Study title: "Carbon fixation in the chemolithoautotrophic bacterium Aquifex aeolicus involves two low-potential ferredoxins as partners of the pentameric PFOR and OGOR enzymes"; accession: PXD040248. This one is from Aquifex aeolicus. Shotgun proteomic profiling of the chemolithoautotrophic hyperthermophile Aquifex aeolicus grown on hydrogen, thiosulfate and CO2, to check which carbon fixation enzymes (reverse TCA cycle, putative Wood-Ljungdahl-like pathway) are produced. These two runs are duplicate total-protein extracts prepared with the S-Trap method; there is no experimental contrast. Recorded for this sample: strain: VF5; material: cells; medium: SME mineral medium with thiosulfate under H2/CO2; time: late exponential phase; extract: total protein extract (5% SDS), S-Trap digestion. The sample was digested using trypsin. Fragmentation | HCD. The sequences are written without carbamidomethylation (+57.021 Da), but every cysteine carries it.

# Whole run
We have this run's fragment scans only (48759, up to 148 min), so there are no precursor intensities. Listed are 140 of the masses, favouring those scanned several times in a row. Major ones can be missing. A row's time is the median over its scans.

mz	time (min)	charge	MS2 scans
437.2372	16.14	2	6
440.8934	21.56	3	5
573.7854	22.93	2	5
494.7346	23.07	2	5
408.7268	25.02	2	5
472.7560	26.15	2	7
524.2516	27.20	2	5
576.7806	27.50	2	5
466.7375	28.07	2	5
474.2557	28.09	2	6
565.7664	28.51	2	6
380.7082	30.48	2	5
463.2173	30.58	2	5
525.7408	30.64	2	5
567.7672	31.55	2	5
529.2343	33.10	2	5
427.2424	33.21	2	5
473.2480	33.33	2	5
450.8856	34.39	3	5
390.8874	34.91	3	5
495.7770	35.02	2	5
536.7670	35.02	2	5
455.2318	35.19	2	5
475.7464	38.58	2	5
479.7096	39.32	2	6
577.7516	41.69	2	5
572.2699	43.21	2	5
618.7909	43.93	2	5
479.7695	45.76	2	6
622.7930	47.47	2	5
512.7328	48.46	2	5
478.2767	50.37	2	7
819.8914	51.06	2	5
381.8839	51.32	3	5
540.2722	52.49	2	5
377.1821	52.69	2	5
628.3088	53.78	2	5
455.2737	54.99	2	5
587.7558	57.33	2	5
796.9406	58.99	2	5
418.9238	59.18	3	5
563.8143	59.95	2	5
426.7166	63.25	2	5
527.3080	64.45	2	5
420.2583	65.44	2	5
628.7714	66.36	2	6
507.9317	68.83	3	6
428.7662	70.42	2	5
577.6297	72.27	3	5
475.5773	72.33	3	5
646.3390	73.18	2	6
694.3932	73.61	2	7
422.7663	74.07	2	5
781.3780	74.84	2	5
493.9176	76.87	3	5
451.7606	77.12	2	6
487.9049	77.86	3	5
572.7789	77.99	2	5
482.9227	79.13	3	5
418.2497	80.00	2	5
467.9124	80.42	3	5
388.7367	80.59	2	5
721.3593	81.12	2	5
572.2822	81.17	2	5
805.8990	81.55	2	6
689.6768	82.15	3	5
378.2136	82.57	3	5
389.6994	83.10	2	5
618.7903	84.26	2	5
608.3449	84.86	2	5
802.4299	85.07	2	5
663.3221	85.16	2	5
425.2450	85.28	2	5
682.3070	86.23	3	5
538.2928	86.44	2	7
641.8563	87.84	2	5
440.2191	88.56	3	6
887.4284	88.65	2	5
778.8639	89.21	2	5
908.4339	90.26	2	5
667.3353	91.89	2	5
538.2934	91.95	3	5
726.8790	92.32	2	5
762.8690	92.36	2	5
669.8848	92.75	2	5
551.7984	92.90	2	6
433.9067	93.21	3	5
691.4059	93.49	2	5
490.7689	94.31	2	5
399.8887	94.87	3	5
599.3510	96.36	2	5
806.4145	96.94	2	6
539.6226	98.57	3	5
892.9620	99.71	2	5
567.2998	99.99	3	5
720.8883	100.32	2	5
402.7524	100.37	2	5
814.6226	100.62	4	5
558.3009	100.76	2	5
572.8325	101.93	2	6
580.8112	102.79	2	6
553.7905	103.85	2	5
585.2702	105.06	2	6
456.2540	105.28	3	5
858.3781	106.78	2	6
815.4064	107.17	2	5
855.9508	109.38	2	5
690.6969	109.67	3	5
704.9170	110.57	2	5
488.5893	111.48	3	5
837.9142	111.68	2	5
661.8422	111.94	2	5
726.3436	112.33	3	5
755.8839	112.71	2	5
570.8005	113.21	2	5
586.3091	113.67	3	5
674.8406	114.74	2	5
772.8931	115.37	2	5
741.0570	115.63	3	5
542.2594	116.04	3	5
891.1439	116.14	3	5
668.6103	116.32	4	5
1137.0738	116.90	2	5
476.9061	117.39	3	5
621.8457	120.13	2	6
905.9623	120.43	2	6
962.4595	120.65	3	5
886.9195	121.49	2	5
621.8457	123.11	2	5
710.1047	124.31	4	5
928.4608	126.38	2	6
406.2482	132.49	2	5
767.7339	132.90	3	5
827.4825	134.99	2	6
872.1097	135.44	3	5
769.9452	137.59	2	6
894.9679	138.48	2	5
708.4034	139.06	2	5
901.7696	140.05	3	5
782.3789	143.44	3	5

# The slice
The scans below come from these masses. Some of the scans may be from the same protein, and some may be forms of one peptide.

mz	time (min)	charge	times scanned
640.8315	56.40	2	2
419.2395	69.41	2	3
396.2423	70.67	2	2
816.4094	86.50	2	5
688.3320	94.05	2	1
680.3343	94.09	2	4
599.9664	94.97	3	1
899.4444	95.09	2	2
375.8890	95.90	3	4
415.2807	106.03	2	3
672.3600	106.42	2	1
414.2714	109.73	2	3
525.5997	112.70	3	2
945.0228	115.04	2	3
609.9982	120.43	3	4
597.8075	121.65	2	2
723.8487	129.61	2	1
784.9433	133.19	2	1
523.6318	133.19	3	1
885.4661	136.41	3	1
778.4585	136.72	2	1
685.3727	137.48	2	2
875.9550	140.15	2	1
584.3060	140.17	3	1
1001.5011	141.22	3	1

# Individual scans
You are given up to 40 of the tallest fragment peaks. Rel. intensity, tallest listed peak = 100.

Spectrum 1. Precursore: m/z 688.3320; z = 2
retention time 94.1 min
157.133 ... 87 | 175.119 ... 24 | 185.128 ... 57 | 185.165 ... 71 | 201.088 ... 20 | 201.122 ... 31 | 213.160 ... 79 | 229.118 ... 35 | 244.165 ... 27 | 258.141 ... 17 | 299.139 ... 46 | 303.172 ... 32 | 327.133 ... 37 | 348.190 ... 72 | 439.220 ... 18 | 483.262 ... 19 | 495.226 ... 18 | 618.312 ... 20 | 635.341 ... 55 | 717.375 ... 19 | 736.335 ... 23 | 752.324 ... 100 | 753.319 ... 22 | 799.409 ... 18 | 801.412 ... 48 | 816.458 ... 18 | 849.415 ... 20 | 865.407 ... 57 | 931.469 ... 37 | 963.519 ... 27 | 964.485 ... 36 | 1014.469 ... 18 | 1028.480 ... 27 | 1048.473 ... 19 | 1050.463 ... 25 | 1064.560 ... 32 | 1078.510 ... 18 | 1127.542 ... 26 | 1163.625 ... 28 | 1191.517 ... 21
What it could be: {"AIYYLGEAGM[Oxidation]GSK": "90%"}
From: 3-hydroxyisobutyrate dehydrogenase (hibD, O66454)
Peak assignments: a2 = 157.133 | b2 = 185.128 | b3 = 348.190 | y5 = 495.226 | y8 = 752.324 | y9-CH4SO = 801.412 | y9 = 865.407 | y10 = 1028.480 | y11-CH4SO = 1127.542 | y11 = 1191.517

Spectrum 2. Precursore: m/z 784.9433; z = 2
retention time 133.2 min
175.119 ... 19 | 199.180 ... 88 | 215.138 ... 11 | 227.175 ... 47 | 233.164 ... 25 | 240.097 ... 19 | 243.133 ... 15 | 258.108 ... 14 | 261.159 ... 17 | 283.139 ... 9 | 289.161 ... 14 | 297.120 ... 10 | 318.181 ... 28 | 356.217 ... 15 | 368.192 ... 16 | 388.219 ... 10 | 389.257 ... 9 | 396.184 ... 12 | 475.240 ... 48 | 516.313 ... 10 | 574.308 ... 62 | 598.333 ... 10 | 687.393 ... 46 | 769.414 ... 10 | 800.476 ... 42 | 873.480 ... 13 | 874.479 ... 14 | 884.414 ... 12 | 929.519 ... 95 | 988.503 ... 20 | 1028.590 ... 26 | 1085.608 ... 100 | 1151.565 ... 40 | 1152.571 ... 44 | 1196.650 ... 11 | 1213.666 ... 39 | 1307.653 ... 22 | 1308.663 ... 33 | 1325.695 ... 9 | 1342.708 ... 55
What it could be: {"LIEQGVELIVWNR": "99%"}
From: 3-hydroxyisobutyrate dehydrogenase (hibD, O66454)
Peak assignments: y1 = 175.119 | a2 = 199.180 | IE-CO internal = 215.138 | b2 = 227.175 | EQ-H2O internal = 240.097 | IE internal = 243.133 | EQ internal = 258.108 | y2 = 289.161 | b3 = 356.217 | y3 = 475.240 | y4 = 574.308 | y10-H2O(2+) = 598.333 | y5 = 687.393 | b7 = 769.414 | y6 = 800.476 | y7 = 929.519 | y8 = 1028.590 | y9 = 1085.608 | y10-NH3 = 1196.650 | y10 = 1213.666 | y11 = 1342.708
Probable second peptide in the scan: LFGVYDENTGLALR (2+), giving b2 = 261.159 | b3 = 318.181 | y8 = 873.480 | y9 = 988.503 | y10 = 1151.565 | y12 = 1307.653

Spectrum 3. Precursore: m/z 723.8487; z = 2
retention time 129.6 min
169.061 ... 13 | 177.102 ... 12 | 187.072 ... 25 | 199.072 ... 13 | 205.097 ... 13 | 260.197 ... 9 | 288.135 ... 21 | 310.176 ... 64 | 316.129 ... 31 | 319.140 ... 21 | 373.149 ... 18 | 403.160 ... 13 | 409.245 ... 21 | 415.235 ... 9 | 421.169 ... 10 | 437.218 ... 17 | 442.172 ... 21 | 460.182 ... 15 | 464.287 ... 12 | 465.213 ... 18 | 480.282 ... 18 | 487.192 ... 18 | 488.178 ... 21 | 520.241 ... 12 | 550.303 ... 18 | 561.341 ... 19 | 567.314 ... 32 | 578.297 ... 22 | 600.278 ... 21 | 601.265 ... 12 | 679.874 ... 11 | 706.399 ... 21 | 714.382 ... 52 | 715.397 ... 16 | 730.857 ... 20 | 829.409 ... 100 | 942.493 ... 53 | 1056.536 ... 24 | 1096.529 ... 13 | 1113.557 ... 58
What it could be: {"EGFGNLDFSAVYK": "99%"}
From: 3-hydroxyisobutyrate dehydrogenase (hibD, O66454)
Peak assignments: b2-H2O = 169.061 | GF-CO internal = 177.102 | b2 = 187.072 | GF internal = 205.097 | y2 = 310.176 | b3-H2O = 316.129 | FGN internal = 319.140 | b4-H2O = 373.149 | y3 = 409.245 | DFSA internal = 421.169 | y4 = 480.282 | b5-H2O = 487.192 | b5-NH3 = 488.178 | y5 = 567.314 | b6-H2O = 600.278 | b6-NH3 = 601.265 | y6 = 714.382 | y7 = 829.409 | y8 = 942.493 | y9 = 1056.536 | y10-NH3 = 1096.529 | y10 = 1113.557

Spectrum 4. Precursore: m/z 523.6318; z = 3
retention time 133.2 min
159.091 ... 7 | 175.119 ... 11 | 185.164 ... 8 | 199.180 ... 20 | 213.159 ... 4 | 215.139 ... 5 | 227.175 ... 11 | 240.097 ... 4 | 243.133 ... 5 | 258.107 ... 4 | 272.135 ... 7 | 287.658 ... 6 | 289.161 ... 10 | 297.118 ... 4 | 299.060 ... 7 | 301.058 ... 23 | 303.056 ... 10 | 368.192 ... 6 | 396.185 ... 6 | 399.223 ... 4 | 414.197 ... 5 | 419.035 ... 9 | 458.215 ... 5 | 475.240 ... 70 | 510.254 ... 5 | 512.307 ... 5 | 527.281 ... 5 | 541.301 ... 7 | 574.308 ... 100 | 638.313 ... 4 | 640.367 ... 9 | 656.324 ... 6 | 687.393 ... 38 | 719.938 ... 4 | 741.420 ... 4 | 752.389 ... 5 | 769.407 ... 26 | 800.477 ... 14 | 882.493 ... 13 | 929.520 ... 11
Same neutral mass as scan 2, in a different charge state and at about the same time. The peaks in common include scan 2's b7, y1, y2, y3, y4, y5, y6 and y7.
What it could be: {"LIEQGVELIVWNR": "99%"}
From: 3-hydroxyisobutyrate dehydrogenase (hibD, O66454)
Peak assignments: Imm-W = 159.091 | y1 = 175.119 | IV-CO internal = 185.164 | a2 = 199.180 | IV internal = 213.159 | IE-CO internal = 215.139 | b2 = 227.175 | EQ-H2O internal = 240.097 | IE internal = 243.133 | EQ internal = 258.107 | y2-NH3 = 272.135 | y4(2+) = 287.658 | y2 = 289.161 | GVEL internal = 399.223 | EQGV internal = 414.197 | y3-NH3 = 458.215 | y3 = 475.240 | b5 = 541.301 | y4 = 574.308 | b6 = 640.367 | y5 = 687.393 | b7 = 769.407 | y6 = 800.477 | b8 = 882.493 | y7 = 929.520

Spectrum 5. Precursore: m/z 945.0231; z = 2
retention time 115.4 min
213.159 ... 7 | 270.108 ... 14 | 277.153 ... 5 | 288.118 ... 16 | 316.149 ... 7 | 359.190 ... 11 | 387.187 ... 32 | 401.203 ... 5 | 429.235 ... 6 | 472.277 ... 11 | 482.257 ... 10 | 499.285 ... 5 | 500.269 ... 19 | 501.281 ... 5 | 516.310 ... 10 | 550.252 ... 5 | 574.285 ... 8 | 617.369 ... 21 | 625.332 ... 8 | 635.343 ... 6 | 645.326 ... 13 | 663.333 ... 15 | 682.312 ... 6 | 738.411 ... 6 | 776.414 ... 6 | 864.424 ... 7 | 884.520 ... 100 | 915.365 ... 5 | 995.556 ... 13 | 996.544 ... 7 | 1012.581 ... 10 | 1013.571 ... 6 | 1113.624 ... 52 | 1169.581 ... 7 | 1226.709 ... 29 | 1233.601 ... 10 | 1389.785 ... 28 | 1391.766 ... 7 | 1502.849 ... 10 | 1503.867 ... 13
What it could be: {"ASEVLYITQPAVTQQIK": "99%"}
From: Transcriptional regulator (LysR family) (lysR1, O66882)
Peak assignments: VL internal = 213.159 | b3-H2O = 270.108 | LY internal = 277.153 | b3 = 288.118 | SEV internal = 316.149 | a4 = 359.190 | b4 = 387.187 | SEVL internal = 429.235 | a5 = 472.277 | b5-H2O = 482.257 | y4-NH3 = 499.285 | b5 = 500.269 | y4 = 516.310 | y5 = 617.369 | PAVTQQ internal = 625.332 | a6 = 635.343 | b6-H2O = 645.326 | b6 = 663.333 | b7 = 776.414 | y8 = 884.520 | y9-NH3 = 995.556 | y9 = 1012.581 | y10 = 1113.624 | y11 = 1226.709 | y12 = 1389.785 | y13 = 1502.849

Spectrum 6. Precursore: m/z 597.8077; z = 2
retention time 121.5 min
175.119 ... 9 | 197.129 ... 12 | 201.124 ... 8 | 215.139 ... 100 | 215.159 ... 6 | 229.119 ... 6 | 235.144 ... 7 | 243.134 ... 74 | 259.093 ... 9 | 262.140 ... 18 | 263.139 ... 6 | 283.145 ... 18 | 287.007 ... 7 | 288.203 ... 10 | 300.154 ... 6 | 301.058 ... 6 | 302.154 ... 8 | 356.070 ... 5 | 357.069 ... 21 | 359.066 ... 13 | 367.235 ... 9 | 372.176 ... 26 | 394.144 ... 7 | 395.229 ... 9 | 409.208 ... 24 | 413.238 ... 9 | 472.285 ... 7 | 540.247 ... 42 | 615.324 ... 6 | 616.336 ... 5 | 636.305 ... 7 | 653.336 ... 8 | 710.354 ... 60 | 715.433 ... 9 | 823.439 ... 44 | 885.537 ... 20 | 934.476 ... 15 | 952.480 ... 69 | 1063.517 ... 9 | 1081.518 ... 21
What it could be: {"LEELGIMFDK": "99%"}
From: Transcriptional regulator (LysR family) (lysR1, O66882)
Peak assignments: a2 = 215.139 | b2 = 243.134 | EE internal = 259.093 | y2 = 262.140 | ELG internal = 300.154 | GIM internal = 302.154 | b3 = 372.176 | MFD internal = 394.144 | y3 = 409.208 | ELGI internal = 413.238 | y4 = 540.247 | y5-NH3 = 636.305 | y5 = 653.336 | y6 = 710.354 | y7 = 823.439 | y8-H2O = 934.476 | y8 = 952.480 | y9-H2O = 1063.517 | y9 = 1081.518

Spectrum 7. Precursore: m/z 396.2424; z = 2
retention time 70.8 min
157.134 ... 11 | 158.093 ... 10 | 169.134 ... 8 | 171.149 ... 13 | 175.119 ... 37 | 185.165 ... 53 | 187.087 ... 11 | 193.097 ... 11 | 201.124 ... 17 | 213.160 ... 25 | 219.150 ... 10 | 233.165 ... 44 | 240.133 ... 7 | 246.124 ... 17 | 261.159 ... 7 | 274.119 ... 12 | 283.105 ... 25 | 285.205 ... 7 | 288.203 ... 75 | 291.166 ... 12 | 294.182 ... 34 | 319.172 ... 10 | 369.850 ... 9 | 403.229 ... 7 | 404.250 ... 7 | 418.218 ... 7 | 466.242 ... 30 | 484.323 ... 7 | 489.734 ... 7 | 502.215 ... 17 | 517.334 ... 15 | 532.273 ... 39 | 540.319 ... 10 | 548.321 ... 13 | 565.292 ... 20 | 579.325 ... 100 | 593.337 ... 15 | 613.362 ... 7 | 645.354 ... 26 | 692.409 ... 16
What it could be: {"VILFGSR": "99%"}
From: Polymerase nucleotidyl transferase domain-containing protein (aq_507, O66796)
Peak assignments: y1-NH3 = 158.093 | y1 = 175.119 | a2 = 185.165 | b2 = 213.160 | y3 = 319.172 | y4 = 466.242 | y5 = 579.325 | y6 = 692.409

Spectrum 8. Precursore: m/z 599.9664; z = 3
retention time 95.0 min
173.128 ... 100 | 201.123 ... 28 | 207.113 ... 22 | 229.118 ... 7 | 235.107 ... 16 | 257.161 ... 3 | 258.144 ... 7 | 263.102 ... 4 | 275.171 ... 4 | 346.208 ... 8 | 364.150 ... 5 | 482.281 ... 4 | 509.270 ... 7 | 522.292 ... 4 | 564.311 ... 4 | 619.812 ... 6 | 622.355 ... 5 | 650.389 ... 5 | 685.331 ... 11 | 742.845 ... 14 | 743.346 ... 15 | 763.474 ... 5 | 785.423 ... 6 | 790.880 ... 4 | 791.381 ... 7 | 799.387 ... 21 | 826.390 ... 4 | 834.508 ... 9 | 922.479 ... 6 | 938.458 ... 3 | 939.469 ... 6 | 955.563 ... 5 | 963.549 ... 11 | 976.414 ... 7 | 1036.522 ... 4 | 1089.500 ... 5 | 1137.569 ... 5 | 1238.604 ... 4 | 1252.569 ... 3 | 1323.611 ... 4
What it could be: {"TVIDMTTNHYLYAQK": "99%"}
From: 3-hydroxyisobutyrate dehydrogenase (hibD, O66454)
Peak assignments: a2 = 173.128 | b2 = 201.123 | ID internal = 229.118 | y2-H2O = 257.161 | y2-NH3 = 258.144 | y2 = 275.171 | y3 = 346.208 | y4 = 509.270 | y10(2+) = 619.812 | y5 = 622.355 | y11(2+) = 685.331 | y12(2+) = 742.845 | y12(2+) M+1 = 743.346 | y6 = 785.423 | y13-NH3(2+) = 790.880 | y13(2+) = 799.387 | b14(2+) = 826.390 | y7 = 922.479 | y8 = 1036.522 | y9 = 1137.569 | y10 = 1238.604
Probable second peptide in the scan: AYEALKDFIK (2+), giving b2 = 235.107 | b3 = 364.150 | y4 = 522.292 | y5 = 650.389 | y6 = 763.474 | y7 = 834.508 | b8 = 938.458 | y8 = 963.549

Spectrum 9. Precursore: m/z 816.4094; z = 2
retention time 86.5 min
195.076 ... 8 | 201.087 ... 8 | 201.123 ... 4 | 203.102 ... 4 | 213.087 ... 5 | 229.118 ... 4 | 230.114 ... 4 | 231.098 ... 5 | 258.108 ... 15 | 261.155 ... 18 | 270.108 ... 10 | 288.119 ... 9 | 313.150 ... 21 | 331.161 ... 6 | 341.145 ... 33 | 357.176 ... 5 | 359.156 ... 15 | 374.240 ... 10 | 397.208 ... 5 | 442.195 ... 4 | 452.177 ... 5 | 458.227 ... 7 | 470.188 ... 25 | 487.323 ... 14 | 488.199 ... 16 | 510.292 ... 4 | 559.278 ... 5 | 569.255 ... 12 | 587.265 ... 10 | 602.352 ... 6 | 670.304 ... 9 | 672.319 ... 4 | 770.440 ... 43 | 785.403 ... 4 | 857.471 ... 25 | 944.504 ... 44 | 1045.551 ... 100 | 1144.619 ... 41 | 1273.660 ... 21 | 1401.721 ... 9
What it could be: {"ETGAEVTSSPADLINK": "99%"}
From: 3-hydroxyisobutyrate dehydrogenase (hibD, O66454)
Peak assignments: AE internal = 201.087 | VT internal = 201.123 | a2 = 203.102 | b2-H2O = 213.087 | EV internal = 229.118 | TGA internal = 230.114 | b2 = 231.098 | GAE internal = 258.108 | y2 = 261.155 | b3-H2O = 270.108 | b3 = 288.119 | a4 = 331.161 | b4-H2O = 341.145 | GAEV internal = 357.176 | b4 = 359.156 | y3 = 374.240 | PADL internal = 397.208 | b5-H2O = 470.188 | y4 = 487.323 | b5 = 488.199 | PADLI internal = 510.292 | b6-H2O = 569.255 | b6 = 587.265 | y5 = 602.352 | b7-H2O = 670.304 | y7 = 770.440 | y8 = 857.471 | y9 = 944.504 | y10 = 1045.551 | y11 = 1144.619 | y12 = 1273.660 | y14 = 1401.721

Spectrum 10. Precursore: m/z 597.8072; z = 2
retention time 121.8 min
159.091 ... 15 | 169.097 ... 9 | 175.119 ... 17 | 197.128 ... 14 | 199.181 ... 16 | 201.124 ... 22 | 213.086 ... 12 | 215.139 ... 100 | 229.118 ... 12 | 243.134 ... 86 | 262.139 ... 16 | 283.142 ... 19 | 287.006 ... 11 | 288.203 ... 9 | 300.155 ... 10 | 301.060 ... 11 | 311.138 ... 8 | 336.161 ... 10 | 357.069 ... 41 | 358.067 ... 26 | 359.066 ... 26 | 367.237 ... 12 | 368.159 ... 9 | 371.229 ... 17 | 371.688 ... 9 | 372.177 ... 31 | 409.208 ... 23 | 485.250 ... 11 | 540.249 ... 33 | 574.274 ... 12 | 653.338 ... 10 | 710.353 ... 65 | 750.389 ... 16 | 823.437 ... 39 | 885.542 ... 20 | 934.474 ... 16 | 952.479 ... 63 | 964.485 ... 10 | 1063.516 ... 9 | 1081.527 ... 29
The same precursor as scan 6 and at about the same time. The peaks in common include that scan's y2, y3, y4, y5, y6, y7, y8 and y9.
What it could be: {"LEELGIMFDK": "99%"}
From: Transcriptional regulator (LysR family) (lysR1, O66882)
Peak assignments: a2 = 215.139 | b2 = 243.134 | y2 = 262.139 | ELG internal = 300.155 | b3 = 372.177 | y3 = 409.208 | y4 = 540.249 | y5 = 653.338 | y6 = 710.353 | y7 = 823.437 | y8-H2O = 934.474 | y8 = 952.479 | y9-H2O = 1063.516 | y9 = 1081.527

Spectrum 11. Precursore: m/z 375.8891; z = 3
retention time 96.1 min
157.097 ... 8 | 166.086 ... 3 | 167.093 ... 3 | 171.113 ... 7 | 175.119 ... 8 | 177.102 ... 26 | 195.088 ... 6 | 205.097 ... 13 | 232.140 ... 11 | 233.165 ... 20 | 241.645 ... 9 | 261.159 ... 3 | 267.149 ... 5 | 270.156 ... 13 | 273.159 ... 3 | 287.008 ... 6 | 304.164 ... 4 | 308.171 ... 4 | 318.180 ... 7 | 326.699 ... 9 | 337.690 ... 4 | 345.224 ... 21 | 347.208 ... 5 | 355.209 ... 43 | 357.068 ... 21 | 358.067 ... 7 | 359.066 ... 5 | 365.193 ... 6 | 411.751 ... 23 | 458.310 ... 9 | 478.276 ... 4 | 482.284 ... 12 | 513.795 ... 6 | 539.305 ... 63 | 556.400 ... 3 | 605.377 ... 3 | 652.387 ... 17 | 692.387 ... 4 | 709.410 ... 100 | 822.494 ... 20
What it could be: {"VGFIGLGHLGR": "99%"}
From: 3-hydroxyisobutyrate dehydrogenase (hibD, O66454)
Peak assignments: b2 = 157.097 | GH-CO internal = 167.093 | IG internal = 171.113 | y1 = 175.119 | GF-CO internal = 177.102 | GH internal = 195.088 | GF internal = 205.097 | y2 = 232.140 | FI-CO internal = 233.165 | y4(2+) = 241.645 | FI internal = 261.159 | y5(2+) = 270.156 | b3 = 304.164 | LGH internal = 308.171 | GFI internal = 318.180 | y6(2+) = 326.699 | y3 = 345.224 | y7(2+) = 355.209 | GLGH internal = 365.193 | y8(2+) = 411.751 | y4 = 482.284 | y10(2+) = 513.795 | y5 = 539.305 | y6 = 652.387 | y7-NH3 = 692.387 | y7 = 709.410 | y8 = 822.494

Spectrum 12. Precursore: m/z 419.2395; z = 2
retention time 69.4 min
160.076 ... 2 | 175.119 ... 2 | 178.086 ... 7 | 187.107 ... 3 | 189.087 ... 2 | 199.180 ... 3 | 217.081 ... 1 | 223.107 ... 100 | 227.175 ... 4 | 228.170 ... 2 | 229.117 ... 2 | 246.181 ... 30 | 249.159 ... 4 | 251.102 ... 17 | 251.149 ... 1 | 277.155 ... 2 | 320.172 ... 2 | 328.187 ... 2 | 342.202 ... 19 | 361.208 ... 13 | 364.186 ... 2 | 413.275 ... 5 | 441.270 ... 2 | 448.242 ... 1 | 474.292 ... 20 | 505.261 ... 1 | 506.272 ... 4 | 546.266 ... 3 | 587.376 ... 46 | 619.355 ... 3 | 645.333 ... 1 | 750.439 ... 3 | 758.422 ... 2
What it could be: {"SYILDVK": "99%"}
From: 3-hydroxyisobutyrate dehydrogenase (hibD, O66454)
Peak assignments: IL-CO internal = 199.180 | a2 = 223.107 | IL internal = 227.175 | y2-H2O = 228.170 | LD internal = 229.117 | y2 = 246.181 | YI-CO internal = 249.159 | b2 = 251.102 | YI internal = 277.155 | LDV internal = 328.187 | ILD internal = 342.202 | y3 = 361.208 | b3 = 364.186 | ILDV internal = 441.270 | y4 = 474.292 | y5 = 587.376 | y6 = 750.439

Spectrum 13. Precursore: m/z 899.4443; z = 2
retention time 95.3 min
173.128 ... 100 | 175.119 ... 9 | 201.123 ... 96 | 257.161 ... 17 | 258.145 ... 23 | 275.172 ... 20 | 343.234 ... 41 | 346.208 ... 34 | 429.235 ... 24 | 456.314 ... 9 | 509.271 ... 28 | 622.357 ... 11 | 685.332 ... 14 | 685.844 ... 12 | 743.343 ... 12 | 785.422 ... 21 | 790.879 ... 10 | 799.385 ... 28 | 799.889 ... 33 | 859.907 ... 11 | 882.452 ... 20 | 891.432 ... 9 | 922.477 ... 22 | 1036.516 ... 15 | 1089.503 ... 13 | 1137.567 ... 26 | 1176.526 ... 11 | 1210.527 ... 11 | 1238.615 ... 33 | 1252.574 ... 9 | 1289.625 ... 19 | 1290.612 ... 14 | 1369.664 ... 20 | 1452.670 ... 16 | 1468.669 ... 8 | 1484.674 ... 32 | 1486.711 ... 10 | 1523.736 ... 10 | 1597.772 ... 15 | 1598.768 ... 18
Same neutral mass as scan 8, in a different charge state and at about the same time. Shared peaks include scan 8's y5, y6, y7, y8, y9, y10, y11(2+) and y13(2+).
What it could be: {"TVIDMTTNHYLYAQK": "99%"}
From: 3-hydroxyisobutyrate dehydrogenase (hibD, O66454)
Peak assignments: a2 = 173.128 | b2 = 201.123 | y2-H2O = 257.161 | y2-NH3 = 258.145 | y2 = 275.172 | y3 = 346.208 | b4 = 429.235 | y4 = 509.271 | y5 = 622.357 | y11(2+) = 685.332 | y6 = 785.422 | y13-NH3(2+) = 790.879 | y13(2+) = 799.385 | y13(2+) M+1 = 799.889 | y7 = 922.477 | y8 = 1036.516 | y9 = 1137.567 | b10 = 1176.526 | y10 = 1238.615 | b11 = 1289.625 | y11 = 1369.664 | b12 = 1452.670 | y12 = 1484.674 | b13 = 1523.736 | y13 = 1597.772 | y13 M+1 = 1598.768

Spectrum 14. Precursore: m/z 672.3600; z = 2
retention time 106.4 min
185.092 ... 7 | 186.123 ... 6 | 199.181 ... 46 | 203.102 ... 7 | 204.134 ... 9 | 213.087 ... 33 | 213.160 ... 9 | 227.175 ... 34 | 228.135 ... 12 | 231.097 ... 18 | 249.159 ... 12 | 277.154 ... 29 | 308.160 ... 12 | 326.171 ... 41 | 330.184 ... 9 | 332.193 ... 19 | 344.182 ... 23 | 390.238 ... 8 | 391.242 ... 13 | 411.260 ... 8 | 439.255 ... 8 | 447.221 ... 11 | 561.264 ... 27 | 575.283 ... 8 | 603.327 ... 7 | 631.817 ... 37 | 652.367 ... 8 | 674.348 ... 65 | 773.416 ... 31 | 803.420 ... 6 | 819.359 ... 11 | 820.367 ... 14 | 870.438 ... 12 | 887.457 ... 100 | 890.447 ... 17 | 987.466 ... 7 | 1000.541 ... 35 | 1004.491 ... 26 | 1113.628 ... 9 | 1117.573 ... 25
What it could be: {"ETLINVLNDGAGK": "99%"}
From: 3-hydroxyisobutyrate dehydrogenase (hibD, O66454)
Peak assignments: y2-H2O = 186.123 | LI-CO internal = 199.181 | a2 = 203.102 | y2 = 204.134 | b2-H2O = 213.087 | VL internal = 213.160 | LI internal = 227.175 | IN internal = 228.135 | b2 = 231.097 | b3-H2O = 326.171 | y4 = 332.193 | b3 = 344.182 | b4-H2O = 439.255 | y5 = 447.221 | y6 = 561.264 | b6-H2O = 652.367 | y7 = 674.348 | y8 = 773.416 | y9-NH3 = 870.438 | y9 = 887.457 | y10 = 1000.541 | y11 = 1113.628

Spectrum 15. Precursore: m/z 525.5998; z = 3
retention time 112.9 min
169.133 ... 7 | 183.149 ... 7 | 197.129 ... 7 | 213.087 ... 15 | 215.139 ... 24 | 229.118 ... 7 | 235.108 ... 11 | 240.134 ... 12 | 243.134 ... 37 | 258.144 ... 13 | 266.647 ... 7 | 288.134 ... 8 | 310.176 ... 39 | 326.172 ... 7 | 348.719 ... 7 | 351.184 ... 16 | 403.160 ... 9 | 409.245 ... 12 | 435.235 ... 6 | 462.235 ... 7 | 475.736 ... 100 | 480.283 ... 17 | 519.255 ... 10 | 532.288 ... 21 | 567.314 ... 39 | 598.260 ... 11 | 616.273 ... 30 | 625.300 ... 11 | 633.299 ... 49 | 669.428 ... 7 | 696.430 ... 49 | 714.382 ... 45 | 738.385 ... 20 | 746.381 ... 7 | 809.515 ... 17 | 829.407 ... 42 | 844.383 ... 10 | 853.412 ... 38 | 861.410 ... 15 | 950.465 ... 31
Relative to scan 3, the neutral mass is about 128.09 Da heavier. The peaks in common include that scan's y2, y3, y4, y5, y6 and y7.
What it could be: {"KEGFGNLDFSAVYK": "99%"}
From: 3-hydroxyisobutyrate dehydrogenase (hibD, O66454)
Peak assignments: LD internal = 229.118 | FS internal = 235.108 | b2-H2O = 240.134 | b2 = 258.144 | y2 = 310.176 | y3 = 409.245 | b4 = 462.235 | y4 = 480.283 | b5 = 519.255 | y5 = 567.314 | b6-NH3 = 616.273 | b6 = 633.299 | y6 = 714.382 | b7 = 746.381 | y7 = 829.407 | b8-NH3 = 844.383 | b8 = 861.410

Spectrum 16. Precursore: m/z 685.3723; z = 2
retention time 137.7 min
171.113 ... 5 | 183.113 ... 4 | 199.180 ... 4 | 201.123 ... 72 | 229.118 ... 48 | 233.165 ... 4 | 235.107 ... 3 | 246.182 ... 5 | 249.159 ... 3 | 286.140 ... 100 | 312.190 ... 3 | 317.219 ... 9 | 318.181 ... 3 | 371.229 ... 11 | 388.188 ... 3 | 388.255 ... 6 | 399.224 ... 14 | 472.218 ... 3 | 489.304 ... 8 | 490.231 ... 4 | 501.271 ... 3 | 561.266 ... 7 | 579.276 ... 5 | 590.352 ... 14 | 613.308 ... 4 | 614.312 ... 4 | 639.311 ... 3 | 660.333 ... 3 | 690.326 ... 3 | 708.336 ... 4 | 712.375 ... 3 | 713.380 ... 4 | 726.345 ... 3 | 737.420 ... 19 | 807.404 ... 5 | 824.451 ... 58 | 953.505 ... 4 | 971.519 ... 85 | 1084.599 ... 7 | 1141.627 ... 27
What it could be: {"DLGLFSFTTAAVK": "99%"}
From: 3-hydroxyisobutyrate dehydrogenase (hibD, O66454)
Peak assignments: LG internal = 171.113 | a2 = 201.123 | b2 = 229.118 | FS internal = 235.107 | y2 = 246.182 | b3 = 286.140 | y3 = 317.219 | GLF internal = 318.181 | y4-NH3 = 371.229 | y4 = 388.255 | b4 = 399.224 | y5 = 489.304 | y6 = 590.352 | y7 = 737.420 | y8 = 824.451 | y9-H2O = 953.505 | y9 = 971.519 | y10 = 1084.599 | y11 = 1141.627

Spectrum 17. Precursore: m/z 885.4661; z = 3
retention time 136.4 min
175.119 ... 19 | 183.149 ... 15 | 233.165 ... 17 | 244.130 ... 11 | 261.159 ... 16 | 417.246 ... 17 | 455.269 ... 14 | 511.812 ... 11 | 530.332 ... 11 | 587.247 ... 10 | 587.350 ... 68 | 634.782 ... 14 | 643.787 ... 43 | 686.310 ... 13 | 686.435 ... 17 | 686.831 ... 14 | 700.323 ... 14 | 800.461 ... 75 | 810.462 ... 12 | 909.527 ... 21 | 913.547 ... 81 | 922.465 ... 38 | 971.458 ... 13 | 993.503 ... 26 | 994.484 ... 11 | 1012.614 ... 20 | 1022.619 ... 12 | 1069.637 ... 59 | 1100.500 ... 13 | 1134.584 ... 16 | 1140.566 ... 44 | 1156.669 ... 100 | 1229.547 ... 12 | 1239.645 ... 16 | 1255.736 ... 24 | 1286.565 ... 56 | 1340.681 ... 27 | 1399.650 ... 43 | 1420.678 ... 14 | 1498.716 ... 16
What it could be: {"IFTGNSHDVEEGLVSGVLNVGIIER": "99%"}
From: Transcriptional regulator (LysR family) (lysR1, O66882)
Peak assignments: y1 = 175.119 | a2 = 233.165 | VSG internal = 244.130 | b2 = 261.159 | y3 = 417.246 | y4 = 530.332 | y5 = 587.350 | b12-H2O(2+) = 634.782 | b12(2+) = 643.787 | b13(2+) = 700.323 | y7 = 800.461 | y8 = 913.547 | b9 = 971.458 | y9 = 1012.614 | y10 = 1069.637 | b10 = 1100.500 | y11 = 1156.669 | b11 = 1229.547 | y12 = 1255.736 | b12 = 1286.565 | b13 = 1399.650 | b14 = 1498.716
Probable second peptide in the scan: GYPITVFAPYLESASR (2+), giving y8 = 922.465 | y9 = 993.503 | y10 = 1140.566 | y11 = 1239.645 | y12 = 1340.681

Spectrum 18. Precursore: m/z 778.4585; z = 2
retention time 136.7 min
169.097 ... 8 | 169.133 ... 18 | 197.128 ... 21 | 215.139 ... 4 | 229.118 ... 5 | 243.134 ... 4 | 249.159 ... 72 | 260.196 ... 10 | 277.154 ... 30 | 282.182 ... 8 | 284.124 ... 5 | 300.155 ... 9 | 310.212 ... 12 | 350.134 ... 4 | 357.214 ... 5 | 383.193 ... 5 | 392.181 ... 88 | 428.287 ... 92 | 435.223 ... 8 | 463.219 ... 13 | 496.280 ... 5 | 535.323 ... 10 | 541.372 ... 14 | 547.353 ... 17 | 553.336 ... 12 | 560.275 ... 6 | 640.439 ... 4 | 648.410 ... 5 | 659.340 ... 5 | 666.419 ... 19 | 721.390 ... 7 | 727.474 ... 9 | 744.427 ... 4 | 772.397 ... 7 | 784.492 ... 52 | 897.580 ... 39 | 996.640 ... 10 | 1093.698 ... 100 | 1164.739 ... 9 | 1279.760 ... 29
What it could be: {"YLDAPVLGSVIPALK": "99%"}
From: 3-hydroxyisobutyrate dehydrogenase (hibD, O66454)
Peak assignments: AP internal = 169.097 | PV-CO internal = 169.133 | PV internal = 197.128 | LD internal = 229.118 | a2 = 249.159 | y2 = 260.196 | b2 = 277.154 | IPA internal = 282.182 | DAP internal = 284.124 | LDA internal = 300.155 | PVL internal = 310.212 | VLGS internal = 357.214 | DAPV internal = 383.193 | b3 = 392.181 | y4 = 428.287 | a4 = 435.223 | b4 = 463.219 | y5 = 541.372 | y11(2+) = 547.353 | PVLGSV internal = 553.336 | b5 = 560.275 | y6 = 640.439 | b6 = 659.340 | y7 = 727.474 | y8 = 784.492 | y9 = 897.580 | y10 = 996.640 | y11 = 1093.698 | y12 = 1164.739 | y13 = 1279.760

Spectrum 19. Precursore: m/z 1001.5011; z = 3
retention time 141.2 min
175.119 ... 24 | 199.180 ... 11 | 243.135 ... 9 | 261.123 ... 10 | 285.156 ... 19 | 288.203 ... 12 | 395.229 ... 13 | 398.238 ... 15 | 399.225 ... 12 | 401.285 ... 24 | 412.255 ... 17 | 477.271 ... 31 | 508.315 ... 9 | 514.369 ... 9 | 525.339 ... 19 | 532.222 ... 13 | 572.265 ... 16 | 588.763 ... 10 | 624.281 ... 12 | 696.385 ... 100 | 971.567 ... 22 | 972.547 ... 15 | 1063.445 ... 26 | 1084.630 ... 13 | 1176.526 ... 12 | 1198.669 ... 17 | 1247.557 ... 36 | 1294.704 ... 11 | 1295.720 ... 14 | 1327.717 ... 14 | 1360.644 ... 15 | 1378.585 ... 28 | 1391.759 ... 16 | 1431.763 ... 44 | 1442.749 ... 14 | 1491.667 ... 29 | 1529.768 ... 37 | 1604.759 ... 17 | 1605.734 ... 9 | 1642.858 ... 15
What it could be: {"GTHTSYSDVDIAILSDENIDNDLILLR": "99%"}
From: Polymerase nucleotidyl transferase domain-containing protein (aq_507, O66796)
Peak assignments: y1 = 175.119 | y2 = 288.203 | VDIA internal = 399.225 | y3 = 401.285 | y8-H2O(2+) = 477.271 | y4 = 514.369 | b10(2+) = 532.222 | b11(2+) = 588.763 | b12(2+) = 624.281 | y8 = 971.567 | b10 = 1063.445 | y9 = 1084.630 | b11 = 1176.526 | y10 = 1198.669 | b12 = 1247.557 | y11 = 1327.717 | b13 = 1360.644 | y12 = 1442.749 | y13 = 1529.768 | y14 = 1642.858

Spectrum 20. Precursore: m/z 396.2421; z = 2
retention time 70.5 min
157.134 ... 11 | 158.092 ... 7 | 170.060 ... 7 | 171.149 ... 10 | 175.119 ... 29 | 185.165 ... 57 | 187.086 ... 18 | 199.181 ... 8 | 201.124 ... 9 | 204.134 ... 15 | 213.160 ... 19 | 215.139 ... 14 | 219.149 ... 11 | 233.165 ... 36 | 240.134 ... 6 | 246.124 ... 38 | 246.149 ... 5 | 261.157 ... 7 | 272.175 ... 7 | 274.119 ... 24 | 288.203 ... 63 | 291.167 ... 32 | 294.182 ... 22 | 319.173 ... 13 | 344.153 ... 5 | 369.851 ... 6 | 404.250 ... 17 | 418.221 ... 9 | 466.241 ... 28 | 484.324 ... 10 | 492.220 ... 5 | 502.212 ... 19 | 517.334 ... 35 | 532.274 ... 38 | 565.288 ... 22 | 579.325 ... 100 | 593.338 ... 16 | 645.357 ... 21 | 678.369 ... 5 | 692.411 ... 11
The same precursor as scan 7 and at about the same time. The peaks in common include that scan's b2, y1, y3, y4, y5 and y6.
What it could be: {"VILFGSR": "99%"}
From: Polymerase nucleotidyl transferase domain-containing protein (aq_507, O66796)
Peak assignments: y1-NH3 = 158.092 | y1 = 175.119 | a2 = 185.165 | b2 = 213.160 | y3 = 319.173 | y4 = 466.241 | y5 = 579.325 | y6 = 692.411

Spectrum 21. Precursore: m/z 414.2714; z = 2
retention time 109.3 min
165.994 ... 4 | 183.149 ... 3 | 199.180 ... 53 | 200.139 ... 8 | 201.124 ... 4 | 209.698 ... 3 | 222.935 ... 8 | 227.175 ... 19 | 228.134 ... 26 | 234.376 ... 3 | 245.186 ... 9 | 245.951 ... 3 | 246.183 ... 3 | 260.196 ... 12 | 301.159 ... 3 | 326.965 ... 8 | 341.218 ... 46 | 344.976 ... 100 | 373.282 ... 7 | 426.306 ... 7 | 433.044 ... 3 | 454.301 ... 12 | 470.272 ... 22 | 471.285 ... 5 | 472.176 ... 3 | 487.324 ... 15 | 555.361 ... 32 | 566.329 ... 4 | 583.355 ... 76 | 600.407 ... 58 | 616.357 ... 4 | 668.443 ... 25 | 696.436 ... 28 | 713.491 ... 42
What it could be: {"NIIQIVK": "95%"}
From: Transcriptional regulator (LysR family) (lysR1, O66882)
Peak assignments: a2 = 200.139 | b2 = 228.134 | y2 = 246.183 | b3 = 341.218 | IQIV internal = 454.301 | y4 = 487.324 | y5 = 600.407 | y6 = 713.491

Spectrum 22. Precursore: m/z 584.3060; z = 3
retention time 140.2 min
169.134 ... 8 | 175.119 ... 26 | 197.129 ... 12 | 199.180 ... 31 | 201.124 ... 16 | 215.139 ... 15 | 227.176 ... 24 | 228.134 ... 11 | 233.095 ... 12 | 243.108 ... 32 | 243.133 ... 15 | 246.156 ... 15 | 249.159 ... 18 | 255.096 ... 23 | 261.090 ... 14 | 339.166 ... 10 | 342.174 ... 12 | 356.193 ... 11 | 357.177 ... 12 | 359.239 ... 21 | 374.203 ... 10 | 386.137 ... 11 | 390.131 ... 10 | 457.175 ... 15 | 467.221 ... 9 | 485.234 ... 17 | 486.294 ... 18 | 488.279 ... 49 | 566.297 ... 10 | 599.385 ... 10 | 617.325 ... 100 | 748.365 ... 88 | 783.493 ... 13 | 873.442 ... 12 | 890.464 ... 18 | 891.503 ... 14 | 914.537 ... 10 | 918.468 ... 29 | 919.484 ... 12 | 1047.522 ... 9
What it could be: {"LLLNSYEGLMEEIAR": "99%"}
From: Transcriptional regulator (LysR family) (lysR1, O66882)
Peak assignments: y1 = 175.119 | a2 = 199.180 | EI-CO internal = 215.139 | b2 = 227.176 | LN internal = 228.134 | ME-CO internal = 233.095 | EI internal = 243.133 | y2 = 246.156 | ME internal = 261.090 | y3 = 359.239 | MEE internal = 390.131 | y4 = 488.279 | y5 = 617.325 | y6 = 748.365 | b8-NH3 = 873.442 | b8 = 890.464 | y8 = 918.468 | y9 = 1047.522

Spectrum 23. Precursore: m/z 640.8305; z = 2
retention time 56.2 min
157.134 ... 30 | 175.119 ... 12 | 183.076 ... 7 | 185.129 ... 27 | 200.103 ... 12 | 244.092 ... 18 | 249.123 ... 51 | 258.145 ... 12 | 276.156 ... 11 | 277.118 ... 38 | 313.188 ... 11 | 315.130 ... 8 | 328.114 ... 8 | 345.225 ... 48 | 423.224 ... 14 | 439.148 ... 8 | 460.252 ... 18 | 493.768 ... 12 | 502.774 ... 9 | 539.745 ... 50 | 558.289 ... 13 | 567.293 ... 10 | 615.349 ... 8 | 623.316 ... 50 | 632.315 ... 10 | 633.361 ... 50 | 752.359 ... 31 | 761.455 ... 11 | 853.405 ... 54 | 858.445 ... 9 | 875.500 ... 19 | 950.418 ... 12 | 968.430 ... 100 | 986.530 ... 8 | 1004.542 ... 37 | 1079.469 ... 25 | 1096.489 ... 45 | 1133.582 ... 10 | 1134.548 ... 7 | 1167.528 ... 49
What it could be: {"FEENKPLFEK": "99%"}
From: 3-hydroxyisobutyrate dehydrogenase (hibD, O66454)
Peak assignments: a2 = 249.123 | y2-H2O = 258.145 | y2 = 276.156 | b2 = 277.118 | y3 = 423.224 | y8-H2O(2+) = 493.768 | y8(2+) = 502.774 | y9-H2O(2+) = 558.289 | y9(2+) = 567.293 | y5-H2O = 615.349 | p-NH3(2+) = 632.315 | y5 = 633.361 | y6 = 761.455 | y7 = 875.500 | y8-H2O = 986.530 | y8 = 1004.542 | y9 = 1133.582 | b9 = 1134.548

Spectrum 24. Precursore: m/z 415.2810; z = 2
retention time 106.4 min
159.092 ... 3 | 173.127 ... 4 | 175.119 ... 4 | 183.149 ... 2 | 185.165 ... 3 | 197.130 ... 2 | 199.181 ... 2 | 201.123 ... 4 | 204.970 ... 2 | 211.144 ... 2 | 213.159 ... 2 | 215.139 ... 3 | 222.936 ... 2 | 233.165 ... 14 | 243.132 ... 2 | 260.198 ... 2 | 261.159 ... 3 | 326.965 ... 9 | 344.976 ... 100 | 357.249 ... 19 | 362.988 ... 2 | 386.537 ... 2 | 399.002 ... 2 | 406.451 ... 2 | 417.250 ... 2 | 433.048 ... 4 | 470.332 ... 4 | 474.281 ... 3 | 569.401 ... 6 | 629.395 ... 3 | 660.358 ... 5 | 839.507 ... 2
What it could be: {"FIVIPLK": "99%"}
From: Uncharacterized protein aq_1581 (aq_1581, O67521)
Peak assignments: a2 = 233.165 | y2 = 260.198 | b2 = 261.159 | y3 = 357.249 | y4 = 470.332 | y5 = 569.401

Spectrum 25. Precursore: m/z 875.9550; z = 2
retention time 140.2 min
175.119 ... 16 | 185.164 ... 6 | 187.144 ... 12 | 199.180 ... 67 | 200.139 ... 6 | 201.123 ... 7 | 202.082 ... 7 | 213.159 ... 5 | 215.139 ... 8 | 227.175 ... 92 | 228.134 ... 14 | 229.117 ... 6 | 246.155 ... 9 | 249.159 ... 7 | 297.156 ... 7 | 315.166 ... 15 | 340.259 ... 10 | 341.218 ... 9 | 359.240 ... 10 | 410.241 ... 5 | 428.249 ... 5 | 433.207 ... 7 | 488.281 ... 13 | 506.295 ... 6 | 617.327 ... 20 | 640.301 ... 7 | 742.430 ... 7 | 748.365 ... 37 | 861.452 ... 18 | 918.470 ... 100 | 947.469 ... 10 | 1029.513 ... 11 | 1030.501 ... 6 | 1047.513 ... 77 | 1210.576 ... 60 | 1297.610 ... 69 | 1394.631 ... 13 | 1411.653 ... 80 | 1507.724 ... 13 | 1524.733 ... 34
Same neutral mass as scan 22, at another charge and at about the same time. The peaks in common include scan 22's y1, y2, y3, y4, y5, y6, y8 and y9.
What it could be: {"LLLNSYEGLMEEIAR": "99%"}
From: Transcriptional regulator (LysR family) (lysR1, O66882)
Peak assignments: y1 = 175.119 | a2 = 199.180 | LN-CO internal = 200.139 | NS internal = 202.082 | b2 = 227.175 | LN internal = 228.134 | y2 = 246.155 | LNS-H2O internal = 297.156 | LNS internal = 315.166 | b3 = 340.259 | LLN internal = 341.218 | y3 = 359.240 | LLNS internal = 428.249 | y4 = 488.281 | y5 = 617.327 | y11-H2O(2+) = 640.301 | y6 = 748.365 | y7 = 861.452 | y8 = 918.470 | y9 = 1047.513 | y10 = 1210.576 | y11 = 1297.610 | y12-NH3 = 1394.631 | y12 = 1411.653 | y13 = 1524.733

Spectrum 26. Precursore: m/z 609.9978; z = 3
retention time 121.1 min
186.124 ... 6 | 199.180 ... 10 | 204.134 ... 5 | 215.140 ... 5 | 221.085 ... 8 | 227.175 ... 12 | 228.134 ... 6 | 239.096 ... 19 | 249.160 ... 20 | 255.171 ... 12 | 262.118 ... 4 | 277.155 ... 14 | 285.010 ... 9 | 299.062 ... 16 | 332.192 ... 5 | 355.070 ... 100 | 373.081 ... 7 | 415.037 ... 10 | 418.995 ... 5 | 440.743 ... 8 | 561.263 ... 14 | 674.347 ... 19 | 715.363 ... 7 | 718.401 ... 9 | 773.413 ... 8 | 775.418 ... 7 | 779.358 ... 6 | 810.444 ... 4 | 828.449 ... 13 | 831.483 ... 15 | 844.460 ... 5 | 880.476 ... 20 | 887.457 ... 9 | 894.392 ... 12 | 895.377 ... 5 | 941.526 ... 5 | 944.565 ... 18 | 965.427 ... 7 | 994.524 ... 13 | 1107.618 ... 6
Compared with scan 14, the neutral mass is about 484.27 Da heavier. Recurring here: that scan's y2, y4, y6, y7, y8 and y9. Shifted by that mass: that scan's b2 to 715.363 (b7 here), b3 to 828.449 (b8 here).
What it could be: {"AGIDKETLINVLNDGAGK": "90%"}
From: 3-hydroxyisobutyrate dehydrogenase (hibD, O66454)
Peak assignments: y2-H2O = 186.124 | y2 = 204.134 | y4 = 332.192 | y6 = 561.263 | y7 = 674.347 | b7 = 715.363 | y8 = 773.413 | b8-H2O = 810.444 | b8 = 828.449 | y9 = 887.457 | b9 = 941.526

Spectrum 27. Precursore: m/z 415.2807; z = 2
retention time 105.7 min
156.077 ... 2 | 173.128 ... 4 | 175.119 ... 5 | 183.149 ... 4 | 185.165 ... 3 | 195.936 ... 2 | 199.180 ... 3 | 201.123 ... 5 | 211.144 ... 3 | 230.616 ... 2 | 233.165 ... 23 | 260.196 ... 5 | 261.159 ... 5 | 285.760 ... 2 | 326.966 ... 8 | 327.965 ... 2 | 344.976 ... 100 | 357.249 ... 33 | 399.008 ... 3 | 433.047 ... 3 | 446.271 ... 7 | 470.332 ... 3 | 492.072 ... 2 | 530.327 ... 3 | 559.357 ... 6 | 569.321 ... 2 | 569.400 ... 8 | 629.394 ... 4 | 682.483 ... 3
The same precursor as scan 24. Shared peaks include that scan's b2, y2, y3, y4 and y5.
What it could be: {"FIVIPLK": "99%"}
From: Uncharacterized protein aq_1581 (aq_1581, O67521)
Peak assignments: a2 = 233.165 | y2 = 260.196 | b2 = 261.159 | y3 = 357.249 | y4 = 470.332 | y5 = 569.400 | y6 = 682.483

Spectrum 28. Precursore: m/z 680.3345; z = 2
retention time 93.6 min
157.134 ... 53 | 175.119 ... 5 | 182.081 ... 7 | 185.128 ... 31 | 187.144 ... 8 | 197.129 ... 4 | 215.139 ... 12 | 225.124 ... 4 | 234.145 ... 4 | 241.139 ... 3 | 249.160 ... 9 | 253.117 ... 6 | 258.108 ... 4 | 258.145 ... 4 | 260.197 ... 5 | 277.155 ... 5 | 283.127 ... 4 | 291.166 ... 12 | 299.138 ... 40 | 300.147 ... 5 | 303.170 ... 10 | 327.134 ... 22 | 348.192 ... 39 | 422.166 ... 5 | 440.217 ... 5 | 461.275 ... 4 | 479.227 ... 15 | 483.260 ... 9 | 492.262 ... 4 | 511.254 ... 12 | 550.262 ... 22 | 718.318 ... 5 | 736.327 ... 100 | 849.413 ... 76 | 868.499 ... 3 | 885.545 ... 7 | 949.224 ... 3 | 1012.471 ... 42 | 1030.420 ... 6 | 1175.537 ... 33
Compared with scan 1, the neutral mass is about 15.99 Da lighter. Recurring here: that scan's b2 and b3. Moved by the same mass: scan 1's y5 to 479.227, y8 to 736.327, y9 to 849.413, y10 to 1012.471, y11 to 1175.537.
What it could be: {"AIYYLGEAGMGSK": "99%"}
From: 3-hydroxyisobutyrate dehydrogenase (hibD, O66454)
Peak assignments: a2 = 157.134 | b2 = 185.128 | y2 = 234.145 | IY-CO internal = 249.160 | GEA internal = 258.108 | IY internal = 277.155 | y3 = 291.166 | YY-CO internal = 299.138 | YY internal = 327.134 | b3 = 348.192 | IYY internal = 440.217 | y5 = 479.227 | a4 = 483.260 | b4 = 511.254 | y6 = 550.262 | y8-H2O = 718.318 | y8 = 736.327 | y9 = 849.413 | y10 = 1012.471 | y11 = 1175.537

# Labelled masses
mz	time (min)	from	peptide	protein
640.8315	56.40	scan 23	FEENKPLFEK	hibD
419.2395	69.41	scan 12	SYILDVK	hibD
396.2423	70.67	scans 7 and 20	VILFGSR	Polymerase nucleotidyl transferase domain-containing protein (O66796)
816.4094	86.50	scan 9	ETGAEVTSSPADLINK	hibD
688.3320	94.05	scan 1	AIYYLGEAGM[Oxidation]GSK	hibD
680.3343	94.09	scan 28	AIYYLGEAGMGSK	hibD
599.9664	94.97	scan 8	TVIDMTTNHYLYAQK	hibD
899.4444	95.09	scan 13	TVIDMTTNHYLYAQK	hibD
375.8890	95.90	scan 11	VGFIGLGHLGR	hibD
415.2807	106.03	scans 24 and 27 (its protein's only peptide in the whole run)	FIVIPLK	aq_1581 (rests on one peptide)
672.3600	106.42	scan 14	ETLINVLNDGAGK	hibD
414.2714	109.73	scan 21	NIIQIVK	lysR1
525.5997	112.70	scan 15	KEGFGNLDFSAVYK	hibD
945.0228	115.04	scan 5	ASEVLYITQPAVTQQIK	lysR1
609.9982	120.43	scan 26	AGIDKETLINVLNDGAGK	hibD
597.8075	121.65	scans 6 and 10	LEELGIMFDK	lysR1
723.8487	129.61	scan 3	EGFGNLDFSAVYK	hibD
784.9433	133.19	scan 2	LIEQGVELIVWNR	hibD
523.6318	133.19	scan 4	LIEQGVELIVWNR	hibD
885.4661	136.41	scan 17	IFTGNSHDVEEGLVSGVLNVGIIER	lysR1
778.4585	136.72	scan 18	YLDAPVLGSVIPALK	hibD
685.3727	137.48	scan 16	DLGLFSFTTAAVK	hibD
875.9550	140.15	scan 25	LLLNSYEGLMEEIAR	lysR1
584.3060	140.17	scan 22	LLLNSYEGLMEEIAR	lysR1
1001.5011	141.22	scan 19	GTHTSYSDVDIAILSDENIDNDLILLR	Polymerase nucleotidyl transferase domain-containing protein (O66796)

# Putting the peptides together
- Scans 1, 2, 3, 4, 8, 9, 11, 12, 13, 14, 15, 16, 18, 23, 26 and 28: 13 peptides of 3-hydroxyisobutyrate dehydrogenase (hibD, O66454). These scans cover residues 3-13, 19-31, 42-57, 90-104, 116-130, 144-153, 157-169, 195-219, 250-262 and 270-283 of its 288 residues.
- Scans 5, 6, 10, 17, 21, 22 and 25: 5 peptides of Transcriptional regulator (LysR family) (lysR1, O66882). These scans cover residues 22-38, 71-85, 125-149, 208-217 and 229-235 of its 303 residues.
- Scans 7, 19 and 20: 2 peptides of Polymerase nucleotidyl transferase domain-containing protein (aq_507, O66796). These scans cover residues 102-108 and 111-137 of its 178 residues.